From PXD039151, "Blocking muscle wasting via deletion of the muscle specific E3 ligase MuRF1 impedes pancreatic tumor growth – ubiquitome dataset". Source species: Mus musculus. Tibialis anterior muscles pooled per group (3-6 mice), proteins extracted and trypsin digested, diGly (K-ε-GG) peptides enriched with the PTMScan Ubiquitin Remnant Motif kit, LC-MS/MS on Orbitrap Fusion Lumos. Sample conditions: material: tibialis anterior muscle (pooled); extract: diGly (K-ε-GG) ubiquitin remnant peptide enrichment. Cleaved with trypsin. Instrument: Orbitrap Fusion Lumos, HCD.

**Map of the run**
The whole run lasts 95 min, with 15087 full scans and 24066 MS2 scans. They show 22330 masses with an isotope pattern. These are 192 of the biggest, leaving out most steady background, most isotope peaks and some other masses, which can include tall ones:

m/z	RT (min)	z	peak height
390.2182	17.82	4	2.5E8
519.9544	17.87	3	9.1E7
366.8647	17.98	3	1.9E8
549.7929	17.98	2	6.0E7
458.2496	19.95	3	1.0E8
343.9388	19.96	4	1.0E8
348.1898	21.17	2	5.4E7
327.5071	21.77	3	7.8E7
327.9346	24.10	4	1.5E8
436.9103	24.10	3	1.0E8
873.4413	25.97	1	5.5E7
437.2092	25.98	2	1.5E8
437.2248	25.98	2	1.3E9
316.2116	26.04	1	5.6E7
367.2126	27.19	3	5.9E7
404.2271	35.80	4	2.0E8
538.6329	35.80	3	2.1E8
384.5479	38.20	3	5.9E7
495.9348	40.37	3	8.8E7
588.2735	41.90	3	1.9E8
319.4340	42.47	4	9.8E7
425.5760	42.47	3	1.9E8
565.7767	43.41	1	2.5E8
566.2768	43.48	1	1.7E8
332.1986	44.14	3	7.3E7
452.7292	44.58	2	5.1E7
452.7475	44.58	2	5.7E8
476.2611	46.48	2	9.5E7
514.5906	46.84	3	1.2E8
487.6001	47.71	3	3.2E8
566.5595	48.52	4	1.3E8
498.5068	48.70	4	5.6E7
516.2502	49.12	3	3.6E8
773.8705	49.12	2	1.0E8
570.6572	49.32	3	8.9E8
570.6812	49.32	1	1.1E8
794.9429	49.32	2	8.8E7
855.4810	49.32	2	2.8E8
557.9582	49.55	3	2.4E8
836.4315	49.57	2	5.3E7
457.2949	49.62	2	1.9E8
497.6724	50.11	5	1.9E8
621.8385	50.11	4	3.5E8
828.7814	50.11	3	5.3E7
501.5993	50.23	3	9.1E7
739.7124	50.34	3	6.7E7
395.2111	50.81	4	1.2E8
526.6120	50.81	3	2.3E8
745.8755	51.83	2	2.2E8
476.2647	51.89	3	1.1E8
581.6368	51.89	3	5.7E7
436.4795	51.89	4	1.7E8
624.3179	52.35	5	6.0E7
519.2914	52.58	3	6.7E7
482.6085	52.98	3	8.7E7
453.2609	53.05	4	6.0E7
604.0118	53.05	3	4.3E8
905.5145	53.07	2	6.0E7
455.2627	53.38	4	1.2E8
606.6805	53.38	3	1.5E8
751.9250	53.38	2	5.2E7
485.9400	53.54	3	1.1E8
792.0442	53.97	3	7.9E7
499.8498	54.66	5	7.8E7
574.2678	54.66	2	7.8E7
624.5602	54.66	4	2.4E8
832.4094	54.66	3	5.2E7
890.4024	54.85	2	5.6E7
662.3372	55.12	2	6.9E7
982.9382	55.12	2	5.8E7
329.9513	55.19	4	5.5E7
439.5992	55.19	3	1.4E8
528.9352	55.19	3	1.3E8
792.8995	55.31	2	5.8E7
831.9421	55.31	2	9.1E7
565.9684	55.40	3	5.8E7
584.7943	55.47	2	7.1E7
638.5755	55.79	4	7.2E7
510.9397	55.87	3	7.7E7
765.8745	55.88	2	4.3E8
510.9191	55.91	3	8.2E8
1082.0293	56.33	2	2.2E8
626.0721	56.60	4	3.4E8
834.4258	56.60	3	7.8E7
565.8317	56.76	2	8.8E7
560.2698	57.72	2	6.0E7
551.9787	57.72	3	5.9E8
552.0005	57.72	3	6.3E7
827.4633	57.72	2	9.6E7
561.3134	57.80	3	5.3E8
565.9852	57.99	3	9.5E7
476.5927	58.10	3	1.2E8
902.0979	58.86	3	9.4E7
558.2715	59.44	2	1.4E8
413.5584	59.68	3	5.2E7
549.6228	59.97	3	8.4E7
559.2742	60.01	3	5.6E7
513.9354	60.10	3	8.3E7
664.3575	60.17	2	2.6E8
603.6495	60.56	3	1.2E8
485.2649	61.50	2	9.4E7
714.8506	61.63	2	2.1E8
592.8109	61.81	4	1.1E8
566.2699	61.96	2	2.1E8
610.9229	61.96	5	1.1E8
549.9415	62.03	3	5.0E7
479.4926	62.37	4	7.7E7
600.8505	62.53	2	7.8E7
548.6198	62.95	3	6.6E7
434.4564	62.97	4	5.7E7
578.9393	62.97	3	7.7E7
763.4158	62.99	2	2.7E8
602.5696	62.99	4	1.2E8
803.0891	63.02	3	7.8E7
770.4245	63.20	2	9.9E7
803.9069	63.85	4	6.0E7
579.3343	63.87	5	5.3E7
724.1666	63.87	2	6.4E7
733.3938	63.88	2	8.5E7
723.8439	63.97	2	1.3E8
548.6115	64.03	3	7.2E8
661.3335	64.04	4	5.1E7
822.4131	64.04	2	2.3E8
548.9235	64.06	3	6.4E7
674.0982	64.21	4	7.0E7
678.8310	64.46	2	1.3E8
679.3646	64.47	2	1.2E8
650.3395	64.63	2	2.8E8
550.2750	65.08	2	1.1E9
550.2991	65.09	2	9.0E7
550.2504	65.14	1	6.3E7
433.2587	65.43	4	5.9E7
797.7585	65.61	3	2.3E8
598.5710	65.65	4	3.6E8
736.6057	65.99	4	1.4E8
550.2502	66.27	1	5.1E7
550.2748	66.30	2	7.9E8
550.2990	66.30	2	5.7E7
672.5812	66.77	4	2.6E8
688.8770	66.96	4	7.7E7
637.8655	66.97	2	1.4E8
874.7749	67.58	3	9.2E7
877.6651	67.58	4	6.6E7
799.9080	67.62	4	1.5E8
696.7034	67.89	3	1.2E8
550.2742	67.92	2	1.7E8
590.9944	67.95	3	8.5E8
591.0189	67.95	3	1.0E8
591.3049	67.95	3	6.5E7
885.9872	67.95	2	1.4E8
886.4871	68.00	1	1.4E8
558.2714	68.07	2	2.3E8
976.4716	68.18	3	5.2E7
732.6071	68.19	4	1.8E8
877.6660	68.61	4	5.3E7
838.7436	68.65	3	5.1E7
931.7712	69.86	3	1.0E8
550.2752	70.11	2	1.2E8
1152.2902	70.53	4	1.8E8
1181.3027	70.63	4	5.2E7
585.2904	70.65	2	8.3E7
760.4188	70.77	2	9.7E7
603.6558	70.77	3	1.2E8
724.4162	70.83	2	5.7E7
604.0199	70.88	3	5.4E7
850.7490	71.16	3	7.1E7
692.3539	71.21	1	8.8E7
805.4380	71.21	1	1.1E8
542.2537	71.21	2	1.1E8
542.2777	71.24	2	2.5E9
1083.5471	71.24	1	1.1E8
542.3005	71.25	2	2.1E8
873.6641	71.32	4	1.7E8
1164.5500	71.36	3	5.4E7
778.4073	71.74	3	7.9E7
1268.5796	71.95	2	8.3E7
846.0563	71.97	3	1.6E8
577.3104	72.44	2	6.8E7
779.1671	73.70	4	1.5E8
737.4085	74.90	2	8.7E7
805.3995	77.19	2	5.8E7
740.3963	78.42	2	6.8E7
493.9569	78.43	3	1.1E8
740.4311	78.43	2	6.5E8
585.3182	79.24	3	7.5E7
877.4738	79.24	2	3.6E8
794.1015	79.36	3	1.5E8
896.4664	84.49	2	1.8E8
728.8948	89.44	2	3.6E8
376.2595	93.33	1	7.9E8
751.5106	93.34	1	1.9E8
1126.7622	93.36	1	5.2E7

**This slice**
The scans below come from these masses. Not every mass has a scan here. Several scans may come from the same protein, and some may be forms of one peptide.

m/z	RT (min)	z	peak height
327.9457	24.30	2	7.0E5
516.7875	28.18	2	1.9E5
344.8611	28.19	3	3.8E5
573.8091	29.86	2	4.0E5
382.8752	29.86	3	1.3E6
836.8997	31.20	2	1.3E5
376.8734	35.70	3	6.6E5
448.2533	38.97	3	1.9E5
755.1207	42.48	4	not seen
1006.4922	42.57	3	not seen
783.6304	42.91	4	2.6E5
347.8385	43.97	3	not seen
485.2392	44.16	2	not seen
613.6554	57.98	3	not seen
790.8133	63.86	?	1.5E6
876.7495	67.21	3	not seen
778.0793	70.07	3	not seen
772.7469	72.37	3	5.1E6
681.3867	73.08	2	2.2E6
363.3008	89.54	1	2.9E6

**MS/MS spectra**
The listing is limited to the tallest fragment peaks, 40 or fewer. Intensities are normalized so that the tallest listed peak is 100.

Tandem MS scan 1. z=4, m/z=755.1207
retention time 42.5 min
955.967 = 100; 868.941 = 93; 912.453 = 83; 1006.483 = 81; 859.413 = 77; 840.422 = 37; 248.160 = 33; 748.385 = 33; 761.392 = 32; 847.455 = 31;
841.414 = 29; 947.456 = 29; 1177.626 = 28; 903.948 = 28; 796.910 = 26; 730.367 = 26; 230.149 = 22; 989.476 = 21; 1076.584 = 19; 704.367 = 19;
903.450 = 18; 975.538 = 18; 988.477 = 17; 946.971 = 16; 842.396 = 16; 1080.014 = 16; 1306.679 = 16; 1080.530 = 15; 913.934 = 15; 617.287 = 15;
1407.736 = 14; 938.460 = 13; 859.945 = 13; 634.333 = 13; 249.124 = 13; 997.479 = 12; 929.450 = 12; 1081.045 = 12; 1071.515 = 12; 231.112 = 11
Likeliest peptide: TKSENGLEFTSSGSANTETTKVNGSLETK (confidence 99%)
Protein: Non-selective voltage-gated ion channel VDAC1 (Vdac1, Q60932)
Assignments: 955.967 y_19++; 868.941 y_17++; 912.453 y_18++; 1006.483 b_9; 859.413 b_8; 840.422 y_16++; 248.160 y_2; 748.385 y_7; 761.392 y_14++; 847.455 y_8; 841.414 b_8-H2O; 947.456 y_19-NH3++; 1177.626 y_11; 903.948 y_18-NH3++; 796.910 y_15++; 730.367 b_7; 230.149 b_2; 989.476 b_9-NH3; 1076.584 y_10; 704.367 y_13++; 903.450 y_18-H2O++; 975.538 y_9; 988.477 b_9-H2O; 946.971 y_19-H2O++; 842.396 b_8-NH3; 1080.014 y_21++; 1306.679 y_12; 617.287 b_6; 1407.736 y_13; 859.945 y_17-H2O++; 634.333 y_6; 249.124 FT internal; 997.479 y_20-H2O++; 1071.515 y_21-NH3++; 231.112 FT-H2O internal

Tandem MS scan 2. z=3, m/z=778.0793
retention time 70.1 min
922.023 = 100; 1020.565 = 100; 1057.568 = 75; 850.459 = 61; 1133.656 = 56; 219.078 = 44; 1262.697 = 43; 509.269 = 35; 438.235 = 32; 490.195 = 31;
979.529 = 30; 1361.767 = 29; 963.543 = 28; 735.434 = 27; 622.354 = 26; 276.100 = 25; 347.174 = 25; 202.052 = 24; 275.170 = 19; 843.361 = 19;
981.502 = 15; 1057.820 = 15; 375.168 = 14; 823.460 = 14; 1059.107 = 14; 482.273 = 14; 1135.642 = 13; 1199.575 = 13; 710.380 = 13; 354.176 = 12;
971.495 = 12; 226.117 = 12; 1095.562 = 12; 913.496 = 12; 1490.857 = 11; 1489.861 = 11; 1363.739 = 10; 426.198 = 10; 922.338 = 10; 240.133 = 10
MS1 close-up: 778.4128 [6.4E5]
Likeliest peptide: AM(+15.99)GVDPQQKVELGIDLLAYGAK (confidence 99%)
Protein: Myozenin-1 (Myoz1, Q9JK37)
Assignments: 922.023 y_17++; 1020.565 y_10; 1057.568 y_20++; 850.459 y_8; 1133.656 y_11; 219.078 b_2; 1262.697 y_12; 509.269 y_5; 438.235 y_4; 490.195 b_5; 979.529 y_18++; 1361.767 y_13; 963.543 y_9; 735.434 y_7; 622.354 y_6; 276.100 b_3; 347.174 a_4; 275.170 y_3; 843.361 b_8; 375.168 b_4; 482.273 y_9++; 1199.575 b_11; 710.380 PQQKVE internal; 354.176 PQQ internal; 226.117 PQ internal; 913.496 y_17-NH3++; 1490.857 y_14 iso1; 1489.861 y_14; 426.198 b_5-CH4SO

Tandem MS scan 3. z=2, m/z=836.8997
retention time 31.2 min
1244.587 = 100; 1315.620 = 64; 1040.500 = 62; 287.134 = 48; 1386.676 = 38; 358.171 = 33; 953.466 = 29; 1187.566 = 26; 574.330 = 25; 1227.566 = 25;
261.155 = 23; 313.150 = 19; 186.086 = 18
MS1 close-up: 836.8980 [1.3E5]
Likeliest peptide: TGQAAGFSYTDANKNK (confidence 99%)
Protein: Cytochrome c, somatic (Cycs, P62897)
Assignments: 1244.587 y_11; 1315.620 y_12; 1040.500 y_9; 287.134 b_3; 358.171 b_4; 953.466 y_8; 1187.566 y_10; 574.330 y_5; 1227.566 y_11-NH3; 261.155 y_2; 186.086 GQ internal

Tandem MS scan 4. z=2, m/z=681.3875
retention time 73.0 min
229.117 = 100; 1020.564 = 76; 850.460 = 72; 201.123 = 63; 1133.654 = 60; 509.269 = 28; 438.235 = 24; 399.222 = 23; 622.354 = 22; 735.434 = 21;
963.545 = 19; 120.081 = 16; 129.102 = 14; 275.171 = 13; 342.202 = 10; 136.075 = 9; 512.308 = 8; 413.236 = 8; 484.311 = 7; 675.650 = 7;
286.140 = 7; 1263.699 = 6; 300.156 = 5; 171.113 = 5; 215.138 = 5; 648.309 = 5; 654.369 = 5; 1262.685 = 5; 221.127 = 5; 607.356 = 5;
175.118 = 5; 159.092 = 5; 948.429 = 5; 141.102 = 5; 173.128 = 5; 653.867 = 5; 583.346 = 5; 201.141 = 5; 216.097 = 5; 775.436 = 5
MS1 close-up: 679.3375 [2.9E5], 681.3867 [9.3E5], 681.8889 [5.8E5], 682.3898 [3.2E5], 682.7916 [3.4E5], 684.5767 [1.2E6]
Compared with scan 2, the neutral mass is about 970.46 Da lighter. The peaks in common include scan 2's y_5, y_6, y_7, y_8, y_9, y_10, y_11 and y_12. Shifted by that mass: scan 2's b_11 to 229.117 (b_2 here).
Likeliest peptide: VELGIDLLAYGAK (confidence 99%)
Protein: Myozenin-1 (Myoz1, Q9JK37)
Assignments: 229.117 b_2; 1020.564 y_10; 850.460 y_8; 201.123 a_2; 1133.654 y_11; 509.269 y_5; 438.235 y_4; 399.222 b_4; 622.354 y_6; 735.434 y_7; 963.545 y_9; 129.102 y_1-H2O; 275.171 y_3; 342.202 b_3; 136.075 Y immonium; 512.308 b_5; 413.236 ELGI internal; 484.311 a_5; 286.140 GID internal; 1263.699 y_12 iso1; 300.156 ELG internal; 171.113 LG internal; 1262.685 y_12

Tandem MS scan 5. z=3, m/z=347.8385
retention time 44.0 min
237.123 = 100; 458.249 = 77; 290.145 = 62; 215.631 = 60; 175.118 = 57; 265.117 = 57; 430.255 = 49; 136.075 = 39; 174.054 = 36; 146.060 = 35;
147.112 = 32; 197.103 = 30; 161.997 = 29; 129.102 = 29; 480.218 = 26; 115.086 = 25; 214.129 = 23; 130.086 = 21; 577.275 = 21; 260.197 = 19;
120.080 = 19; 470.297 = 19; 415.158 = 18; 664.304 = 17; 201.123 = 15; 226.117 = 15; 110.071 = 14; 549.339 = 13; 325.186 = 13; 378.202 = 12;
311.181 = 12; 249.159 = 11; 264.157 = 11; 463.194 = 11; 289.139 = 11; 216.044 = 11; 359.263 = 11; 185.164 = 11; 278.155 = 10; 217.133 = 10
Likeliest peptide: TYISPW(+3.99)DR (confidence 90%)
Protein: Myozenin-1 (Myoz1, Q9JK37)
Assignments: 237.123 a_2; 290.145 y_2; 175.118 y_1; 265.117 b_2; 136.075 Y immonium; 480.218 y_3; 577.275 y_4; 664.304 y_5; 378.202 b_3; 463.194 y_3-NH3; 289.139 y_4++

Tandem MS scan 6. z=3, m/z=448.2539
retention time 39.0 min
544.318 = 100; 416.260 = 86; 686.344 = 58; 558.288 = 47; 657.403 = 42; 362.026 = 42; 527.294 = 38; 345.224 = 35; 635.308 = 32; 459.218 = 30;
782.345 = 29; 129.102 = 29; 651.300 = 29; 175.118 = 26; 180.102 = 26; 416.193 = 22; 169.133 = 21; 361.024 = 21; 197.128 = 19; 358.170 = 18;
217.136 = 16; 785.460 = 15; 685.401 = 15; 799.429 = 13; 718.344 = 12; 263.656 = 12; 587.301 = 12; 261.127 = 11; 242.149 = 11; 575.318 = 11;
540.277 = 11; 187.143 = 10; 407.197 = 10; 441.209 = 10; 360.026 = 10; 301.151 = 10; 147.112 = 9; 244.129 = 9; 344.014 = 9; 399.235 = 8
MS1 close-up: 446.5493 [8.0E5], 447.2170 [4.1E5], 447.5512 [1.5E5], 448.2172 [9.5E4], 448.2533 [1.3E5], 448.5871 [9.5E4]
Likeliest peptide: K(+114.04)DTVQIQAGLR (confidence 99%)
Protein: Voltage-dependent L-type calcium channel subunit alpha-1S (Cacna1s, Q02789)
Assignments: 544.318 y_5; 416.260 y_4; 686.344 b_5; 558.288 b_4; 657.403 y_6; 527.294 y_5-NH3; 345.224 y_3; 459.218 b_3; 175.118 y_1; 358.170 b_2; 785.460 y_7; 799.429 b_6; 242.149 QI internal; 540.277 b_4-H2O; 441.209 b_3-H2O; 399.235 y_4-NH3

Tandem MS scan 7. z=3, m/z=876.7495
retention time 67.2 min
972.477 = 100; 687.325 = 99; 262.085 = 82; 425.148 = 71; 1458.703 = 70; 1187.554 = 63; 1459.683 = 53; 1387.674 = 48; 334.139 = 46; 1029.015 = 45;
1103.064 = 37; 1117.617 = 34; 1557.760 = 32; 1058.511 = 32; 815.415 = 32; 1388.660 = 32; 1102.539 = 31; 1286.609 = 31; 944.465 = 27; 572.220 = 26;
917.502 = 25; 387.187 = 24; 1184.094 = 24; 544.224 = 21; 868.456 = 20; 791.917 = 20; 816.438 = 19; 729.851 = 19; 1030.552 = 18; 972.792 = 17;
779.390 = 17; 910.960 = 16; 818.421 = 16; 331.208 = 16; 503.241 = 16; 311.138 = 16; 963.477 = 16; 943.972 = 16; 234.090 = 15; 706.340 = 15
Likeliest peptide: TC(+57.02)YFIGTDIVATVENEKPSPC(+57.02)AR (confidence 99%)
Protein: Voltage-dependent L-type calcium channel subunit alpha-1S (Cacna1s, Q02789)
Assignments: 972.477 y_18++; 687.325 y_6; 262.085 b_2; 425.148 b_3; 1458.703 y_13; 1187.554 y_10; 1387.674 y_12; 1029.015 y_19++; 1557.760 y_14; 1058.511 y_9; 815.415 y_7; 1102.539 y_20++; 1286.609 y_11; 944.465 y_8; 572.220 b_4; 387.187 IGTD internal; 1184.094 y_21++; 544.224 a_4; 729.851 y_13++; 779.390 y_14++; 503.241 y_4; 311.138 YF internal; 963.477 y_18-H2O++; 943.972 y_17++; 234.090 a_2

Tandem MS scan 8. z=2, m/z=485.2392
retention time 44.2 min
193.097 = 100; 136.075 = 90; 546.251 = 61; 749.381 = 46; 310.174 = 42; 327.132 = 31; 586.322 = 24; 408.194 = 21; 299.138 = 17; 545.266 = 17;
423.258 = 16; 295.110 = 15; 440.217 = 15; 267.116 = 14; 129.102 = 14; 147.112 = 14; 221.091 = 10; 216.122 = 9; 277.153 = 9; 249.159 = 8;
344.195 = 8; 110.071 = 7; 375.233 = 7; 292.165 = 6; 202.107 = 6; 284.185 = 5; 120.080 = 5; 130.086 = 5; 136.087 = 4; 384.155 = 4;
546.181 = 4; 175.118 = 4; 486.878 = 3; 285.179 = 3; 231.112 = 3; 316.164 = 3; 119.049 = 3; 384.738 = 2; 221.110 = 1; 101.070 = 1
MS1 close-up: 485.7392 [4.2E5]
Likeliest peptide: GYYYIYK (confidence 99%)
Protein: Voltage-dependent L-type calcium channel subunit alpha-1S (Cacna1s, Q02789)
Assignments: 193.097 a_2; 136.075 Y immonium; 749.381 y_5; 310.174 y_2; 327.132 YY internal; 586.322 y_4; 299.138 YY-CO internal; 423.258 y_3; 440.217 YYI internal; 129.102 y_1-H2O; 147.112 y_1; 221.091 b_2; 277.153 YI internal; 249.159 YI-CO internal; 292.165 y_2-H2O; 130.086 y_1-NH3; 384.155 b_3

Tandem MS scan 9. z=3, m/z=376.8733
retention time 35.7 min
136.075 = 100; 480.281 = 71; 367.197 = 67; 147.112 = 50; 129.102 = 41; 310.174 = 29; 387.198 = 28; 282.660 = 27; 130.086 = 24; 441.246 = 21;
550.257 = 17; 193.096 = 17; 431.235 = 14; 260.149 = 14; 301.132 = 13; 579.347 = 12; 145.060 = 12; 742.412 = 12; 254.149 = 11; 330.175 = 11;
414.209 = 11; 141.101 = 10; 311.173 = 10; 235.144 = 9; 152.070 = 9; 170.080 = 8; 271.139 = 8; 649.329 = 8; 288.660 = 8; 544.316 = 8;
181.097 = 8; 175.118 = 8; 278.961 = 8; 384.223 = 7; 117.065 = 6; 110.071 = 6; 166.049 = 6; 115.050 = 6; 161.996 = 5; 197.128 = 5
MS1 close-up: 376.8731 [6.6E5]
Likeliest peptide: SGK(+114.04)YVLGYK (confidence 99%)
Protein: Large ribosomal subunit protein eL30 (Rpl30, P62889)
Assignments: 136.075 Y immonium; 480.281 y_4; 367.197 y_3; 147.112 y_1; 129.102 y_1-H2O; 310.174 y_2; 387.198 b_3; 130.086 y_1-NH3; 550.257 b_4; 579.347 y_5; 145.060 b_2; 742.412 y_6; 649.329 b_5; 117.065 a_2

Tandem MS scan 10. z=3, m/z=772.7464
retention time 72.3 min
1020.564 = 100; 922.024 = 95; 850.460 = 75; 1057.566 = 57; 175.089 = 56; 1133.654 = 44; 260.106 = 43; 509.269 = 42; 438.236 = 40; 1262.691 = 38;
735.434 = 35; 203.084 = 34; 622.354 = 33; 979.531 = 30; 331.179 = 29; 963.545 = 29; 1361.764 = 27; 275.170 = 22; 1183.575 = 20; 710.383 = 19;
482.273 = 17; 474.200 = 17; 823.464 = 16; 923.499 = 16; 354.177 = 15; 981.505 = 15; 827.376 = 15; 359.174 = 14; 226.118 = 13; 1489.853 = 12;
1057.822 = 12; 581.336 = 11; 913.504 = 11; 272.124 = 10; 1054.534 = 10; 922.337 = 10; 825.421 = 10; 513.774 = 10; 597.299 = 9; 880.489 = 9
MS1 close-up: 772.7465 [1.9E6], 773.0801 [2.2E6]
Against scan 2, the neutral mass is about 16.00 Da lighter. Recurring here: that scan's y_10, y_11, y_12, y_13, y_14, y_17++, y_18++ and y_20++. Shifted by that mass: that scan's b_2 to 203.084, b_3 to 260.106, b_4 to 359.174, b_5 to 474.200, b_8 to 827.376.
Likeliest peptide: AMGVDPQQKVELGIDLLAYGAK (confidence 99%)
Protein: Myozenin-1 (Myoz1, Q9JK37)
Assignments: 1020.564 y_10; 922.024 y_17++; 850.460 y_8; 1057.566 y_20++; 175.089 a_2; 1133.654 y_11; 260.106 b_3; 509.269 y_5; 438.236 y_4; 1262.691 y_12; 735.434 y_7; 203.084 b_2; 622.354 y_6; 979.531 y_18++; 331.179 a_4; 963.545 y_9; 1361.764 y_13; 275.170 y_3; 1183.575 b_11; 710.383 PQQKVE internal; 482.273 y_9++; 474.200 b_5; 354.177 PQQ internal; 827.376 b_8; 359.174 b_4; 226.118 PQ internal; 1489.853 y_14; 581.336 PQQKV internal; 913.504 y_17-NH3++; 272.124 GVD internal; 1054.534 b_10

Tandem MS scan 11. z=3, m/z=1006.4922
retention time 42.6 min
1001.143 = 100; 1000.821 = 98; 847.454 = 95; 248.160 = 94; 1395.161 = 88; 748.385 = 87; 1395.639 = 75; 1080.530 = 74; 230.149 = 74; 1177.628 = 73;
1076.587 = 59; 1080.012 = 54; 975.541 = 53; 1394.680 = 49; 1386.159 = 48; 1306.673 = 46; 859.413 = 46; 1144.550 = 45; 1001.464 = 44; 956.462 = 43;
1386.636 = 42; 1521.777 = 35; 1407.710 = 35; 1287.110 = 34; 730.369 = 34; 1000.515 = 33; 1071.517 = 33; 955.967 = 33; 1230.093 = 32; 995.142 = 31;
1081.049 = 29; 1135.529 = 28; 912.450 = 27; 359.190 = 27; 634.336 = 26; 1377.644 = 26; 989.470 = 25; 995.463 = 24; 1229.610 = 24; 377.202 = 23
The same neutral mass as scan 1, at another charge and at about the same time. Shared peaks include that scan's y_9, y_10, y_11, y_12, y_13, y_18++, y_19++ and y_21++.
Likeliest peptide: TKSENGLEFTSSGSANTETTKVNGSLETK (confidence 99%)
Protein: Non-selective voltage-gated ion channel VDAC1 (Vdac1, Q60932)
Assignments: 1000.821 precursor-NH3+++; 847.454 y_8; 248.160 y_2; 748.385 y_7; 230.149 b_2; 1177.628 y_11; 1076.587 y_10; 1080.012 y_21++; 975.541 y_9; 1394.680 y_27++; 1386.159 y_27-NH3++; 1306.673 y_12; 859.413 b_8; 1144.550 y_22++; 956.462 y_19++ iso1; 1521.777 y_14; 1407.710 y_13; 730.369 b_7; 1071.517 y_21-NH3++; 955.967 y_19++; 1135.529 b_22++; 912.450 y_18++; 359.190 y_3-H2O; 634.336 y_6; 989.470 b_9-NH3; 1229.610 y_24++; 377.202 y_3

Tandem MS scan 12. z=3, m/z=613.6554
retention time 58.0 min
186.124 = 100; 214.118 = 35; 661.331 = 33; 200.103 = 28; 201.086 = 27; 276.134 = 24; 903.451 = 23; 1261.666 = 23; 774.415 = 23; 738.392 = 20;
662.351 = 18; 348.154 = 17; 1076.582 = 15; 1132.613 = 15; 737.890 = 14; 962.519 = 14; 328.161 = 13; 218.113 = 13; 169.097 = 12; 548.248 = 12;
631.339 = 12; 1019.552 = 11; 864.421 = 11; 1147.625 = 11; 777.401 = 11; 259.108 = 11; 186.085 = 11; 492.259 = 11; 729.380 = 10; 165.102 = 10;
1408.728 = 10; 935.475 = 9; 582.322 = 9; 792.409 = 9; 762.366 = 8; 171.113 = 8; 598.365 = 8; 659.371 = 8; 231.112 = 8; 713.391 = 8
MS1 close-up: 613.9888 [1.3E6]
Likeliest peptide: NVNAGGHK(+114.04)LGLGLEFQA (confidence 90%)
Protein: Non-selective voltage-gated ion channel VDAC1 (Vdac1, Q60932)
Assignments: 186.124 a_2; 214.118 b_2; 200.103 y_2-H2O; 201.086 y_2-NH3; 738.392 b_14++ iso1; 348.154 y_3-NH3; 737.890 b_14++; 328.161 b_3; 218.113 y_2; 186.085 AGG internal; 729.380 b_14-NH3++
Further peaks fit a co-eluting peptide: RFDEILEASDGIM(+15.99)VAR (3+, m/z 613.31): 492.259 y_4; 548.248 b_4; 661.331 b_5; 774.415 b_6; 864.421 y_8; 903.451 b_7

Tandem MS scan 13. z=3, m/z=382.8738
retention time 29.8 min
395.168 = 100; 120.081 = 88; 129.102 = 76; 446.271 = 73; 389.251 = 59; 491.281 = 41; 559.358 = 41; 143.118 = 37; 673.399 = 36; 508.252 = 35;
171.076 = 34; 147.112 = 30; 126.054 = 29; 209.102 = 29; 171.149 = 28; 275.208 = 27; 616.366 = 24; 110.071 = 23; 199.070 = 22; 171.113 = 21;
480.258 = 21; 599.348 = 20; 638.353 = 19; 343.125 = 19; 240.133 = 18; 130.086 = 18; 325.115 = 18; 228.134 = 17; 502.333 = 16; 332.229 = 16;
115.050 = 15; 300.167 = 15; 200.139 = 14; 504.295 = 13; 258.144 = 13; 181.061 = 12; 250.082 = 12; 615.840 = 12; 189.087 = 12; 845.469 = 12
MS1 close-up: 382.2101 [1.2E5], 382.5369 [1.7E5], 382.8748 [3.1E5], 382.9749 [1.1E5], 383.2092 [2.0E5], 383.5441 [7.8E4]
Likeliest peptide: ESSGLNLGK(+114.04)K (confidence 99%)
Protein: Myozenin-1 (Myoz1, Q9JK37)
Assignments: 129.102 y_1-H2O; 446.271 y_3; 389.251 y_2; 559.358 y_4; 673.399 y_5; 147.112 y_1; 199.070 b_2-H2O; 343.125 b_4-H2O; 240.133 SGL-H2O internal; 130.086 y_1-NH3; 258.144 SGL internal; 189.087 a_2
Further peaks fit a co-eluting peptide: HAADIFSEKK (3+, m/z 382.54): 209.102 b_2; 275.208 y_2; 395.168 b_4; 491.281 y_4; 508.252 b_5; 638.353 y_5

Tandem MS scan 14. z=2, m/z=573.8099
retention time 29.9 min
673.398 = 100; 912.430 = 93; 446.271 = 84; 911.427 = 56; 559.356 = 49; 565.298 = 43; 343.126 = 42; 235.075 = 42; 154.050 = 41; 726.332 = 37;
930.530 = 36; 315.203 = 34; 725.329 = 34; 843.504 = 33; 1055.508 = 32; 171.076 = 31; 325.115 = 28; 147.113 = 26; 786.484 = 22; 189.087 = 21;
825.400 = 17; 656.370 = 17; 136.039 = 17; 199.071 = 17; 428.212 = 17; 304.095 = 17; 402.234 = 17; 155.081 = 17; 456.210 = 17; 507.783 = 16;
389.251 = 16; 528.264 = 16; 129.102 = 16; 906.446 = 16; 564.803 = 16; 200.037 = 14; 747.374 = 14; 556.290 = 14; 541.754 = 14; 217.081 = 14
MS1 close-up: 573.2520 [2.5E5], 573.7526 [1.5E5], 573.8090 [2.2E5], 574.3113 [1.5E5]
Same neutral mass as scan 13, at another charge and at about the same time. Shared peaks include that scan's y_1, y_2, y_3, y_4 and y_5.
Likeliest peptide: ESSGLNLGK(+114.04)K (confidence 99%)
Protein: Myozenin-1 (Myoz1, Q9JK37)
Assignments: 673.398 y_5; 446.271 y_3; 559.356 y_4; 565.298 precursor-NH3++; 343.126 b_4-H2O; 930.530 y_8; 843.504 y_7; 147.113 y_1; 786.484 y_6; 189.087 a_2; 656.370 y_5-NH3; 199.071 b_2-H2O; 456.210 b_5-H2O; 389.251 y_2; 129.102 y_1-H2O; 564.803 precursor-H2O++; 217.081 b_2
Further peaks fit a co-eluting peptide: SM(+15.99)SVYC(+57.02)SPAK (2+, m/z 573.25): 235.075 b_2; 315.203 y_3; 402.234 y_4; 725.329 y_6; 911.427 y_8

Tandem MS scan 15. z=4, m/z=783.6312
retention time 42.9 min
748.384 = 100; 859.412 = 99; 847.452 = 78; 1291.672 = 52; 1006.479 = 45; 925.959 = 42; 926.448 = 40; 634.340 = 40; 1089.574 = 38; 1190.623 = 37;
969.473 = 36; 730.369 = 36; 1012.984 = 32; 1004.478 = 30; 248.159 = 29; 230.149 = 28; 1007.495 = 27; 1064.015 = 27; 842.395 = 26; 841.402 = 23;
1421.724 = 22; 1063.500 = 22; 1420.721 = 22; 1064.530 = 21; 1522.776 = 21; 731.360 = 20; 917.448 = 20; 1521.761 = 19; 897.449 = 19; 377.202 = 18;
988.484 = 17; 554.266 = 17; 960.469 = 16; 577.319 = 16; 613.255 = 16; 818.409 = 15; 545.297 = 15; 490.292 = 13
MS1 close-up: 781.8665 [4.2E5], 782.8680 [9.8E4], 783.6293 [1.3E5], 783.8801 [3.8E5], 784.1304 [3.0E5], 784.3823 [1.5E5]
Compared with scan 11, the neutral mass is about 114.04 Da heavier. The peaks in common include scan 11's b_2, b_7, b_8, y_2, y_3, y_6, y_7 and y_8. Moved by the same mass: scan 11's y_9 to 1089.574, y_10 to 1190.623, y_11 to 1291.672, y_12 to 1420.721, y_13 to 1521.761.
Likeliest peptide: TKSENGLEFTSSGSANTETTK(+114.04)VNGSLETK (confidence 99%)
Protein: Non-selective voltage-gated ion channel VDAC1 (Vdac1, Q60932)
Assignments: 748.384 y_7; 859.412 b_8; 847.452 y_8; 1291.672 y_11; 1006.479 b_9; 925.959 y_17++; 634.340 y_6; 1089.574 y_9; 1190.623 y_10; 969.473 y_18++; 730.369 b_7; 1012.984 y_19++; 1004.478 y_19-NH3++; 248.159 y_2; 230.149 b_2; 842.395 b_8-NH3; 841.402 b_8-H2O; 1421.724 y_12 iso1; 1063.500 y_20++; 1420.721 y_12; 1522.776 y_13 iso1; 731.360 y_7-NH3; 917.448 y_17-NH3++; 1521.761 y_13; 897.449 y_16++; 377.202 y_3; 988.484 b_9-H2O; 554.266 b_10++; 960.469 y_18-H2O++; 577.319 y_5; 818.409 y_14++; 545.297 y_9++; 490.292 y_4

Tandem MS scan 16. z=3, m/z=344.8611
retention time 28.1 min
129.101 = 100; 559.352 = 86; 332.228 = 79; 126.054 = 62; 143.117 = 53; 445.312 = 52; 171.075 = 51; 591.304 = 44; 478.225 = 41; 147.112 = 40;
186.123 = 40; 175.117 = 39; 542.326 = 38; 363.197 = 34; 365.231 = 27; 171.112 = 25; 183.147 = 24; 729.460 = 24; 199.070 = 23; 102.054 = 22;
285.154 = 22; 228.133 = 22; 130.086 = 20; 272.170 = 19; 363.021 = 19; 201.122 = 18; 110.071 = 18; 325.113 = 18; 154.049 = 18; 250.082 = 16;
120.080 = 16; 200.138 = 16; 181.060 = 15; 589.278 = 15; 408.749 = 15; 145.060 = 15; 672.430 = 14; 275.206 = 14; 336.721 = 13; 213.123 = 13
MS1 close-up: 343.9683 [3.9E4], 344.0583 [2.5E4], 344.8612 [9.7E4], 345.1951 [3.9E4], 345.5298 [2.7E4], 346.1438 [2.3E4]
Against scan 13, this peptide measures about 114.04 Da lighter. Shared peaks include scan 13's y_1. Moved by the same mass: that scan's y_2 to 275.206, y_3 to 332.228, y_4 to 445.312, y_5 to 559.352.
Likeliest peptide: ESSGLNLGKK (confidence 99%)
Protein: Myozenin-1 (Myoz1, Q9JK37)
Assignments: 129.101 y_1-H2O; 559.352 y_5; 332.228 y_3; 445.312 y_4; 147.112 y_1; 542.326 y_5-NH3; 365.231 y_7++; 729.460 y_7; 199.070 b_2-H2O; 102.054 a_1; 285.154 GLN internal; 130.086 y_1-NH3; 408.749 y_8++; 672.430 y_6; 275.206 y_2; 336.721 y_6++

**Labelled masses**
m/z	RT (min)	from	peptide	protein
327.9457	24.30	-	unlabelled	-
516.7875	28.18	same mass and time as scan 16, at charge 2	ESSGLNLGKK	Myoz1
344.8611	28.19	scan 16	ESSGLNLGKK	Myoz1
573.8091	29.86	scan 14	ESSGLNLGK(+114.04)K	Myoz1
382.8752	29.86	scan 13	ESSGLNLGK(+114.04)K	Myoz1
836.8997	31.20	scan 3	TGQAAGFSYTDANKNK	Cycs
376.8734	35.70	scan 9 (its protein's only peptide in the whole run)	SGK(+114.04)YVLGYK	Rpl30 (rests on one peptide)
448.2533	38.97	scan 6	K(+114.04)DTVQIQAGLR	Cacna1s
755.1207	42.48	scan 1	TKSENGLEFTSSGSANTETTKVNGSLETK	Vdac1
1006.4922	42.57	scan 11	TKSENGLEFTSSGSANTETTKVNGSLETK	Vdac1
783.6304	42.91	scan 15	TKSENGLEFTSSGSANTETTK(+114.04)VNGSLETK	Vdac1
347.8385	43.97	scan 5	TYISPW(+3.99)DR	Myoz1
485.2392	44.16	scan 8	GYYYIYK	Cacna1s
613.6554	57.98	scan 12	NVNAGGHK(+114.04)LGLGLEFQA	Vdac1
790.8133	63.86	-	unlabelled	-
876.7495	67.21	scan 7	TC(+57.02)YFIGTDIVATVENEKPSPC(+57.02)AR	Cacna1s
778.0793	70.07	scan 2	AM(+15.99)GVDPQQKVELGIDLLAYGAK	Myoz1
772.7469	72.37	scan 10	AMGVDPQQKVELGIDLLAYGAK	Myoz1
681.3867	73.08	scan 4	VELGIDLLAYGAK	Myoz1
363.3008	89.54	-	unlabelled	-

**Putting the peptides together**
- Scans 1, 11, 12 and 15: 2 peptides of Non-selective voltage-gated ion channel VDAC1 (Vdac1, Q60932). These scans cover residues 46-74 and 280-296 of its 296 residues.
- Scans 2, 4, 5, 10, 13, 14 and 16: 4 peptides of Myozenin-1 (Myoz1, Q9JK37). These scans cover residues 28-37 and 180-209 of its 296 residues.
- Scans 6, 7 and 8: 3 peptides of Voltage-dependent L-type calcium channel subunit alpha-1S (Cacna1s, Q02789). These scans cover residues 225-247, 970-976 and 1550-1560 of its 1852 residues.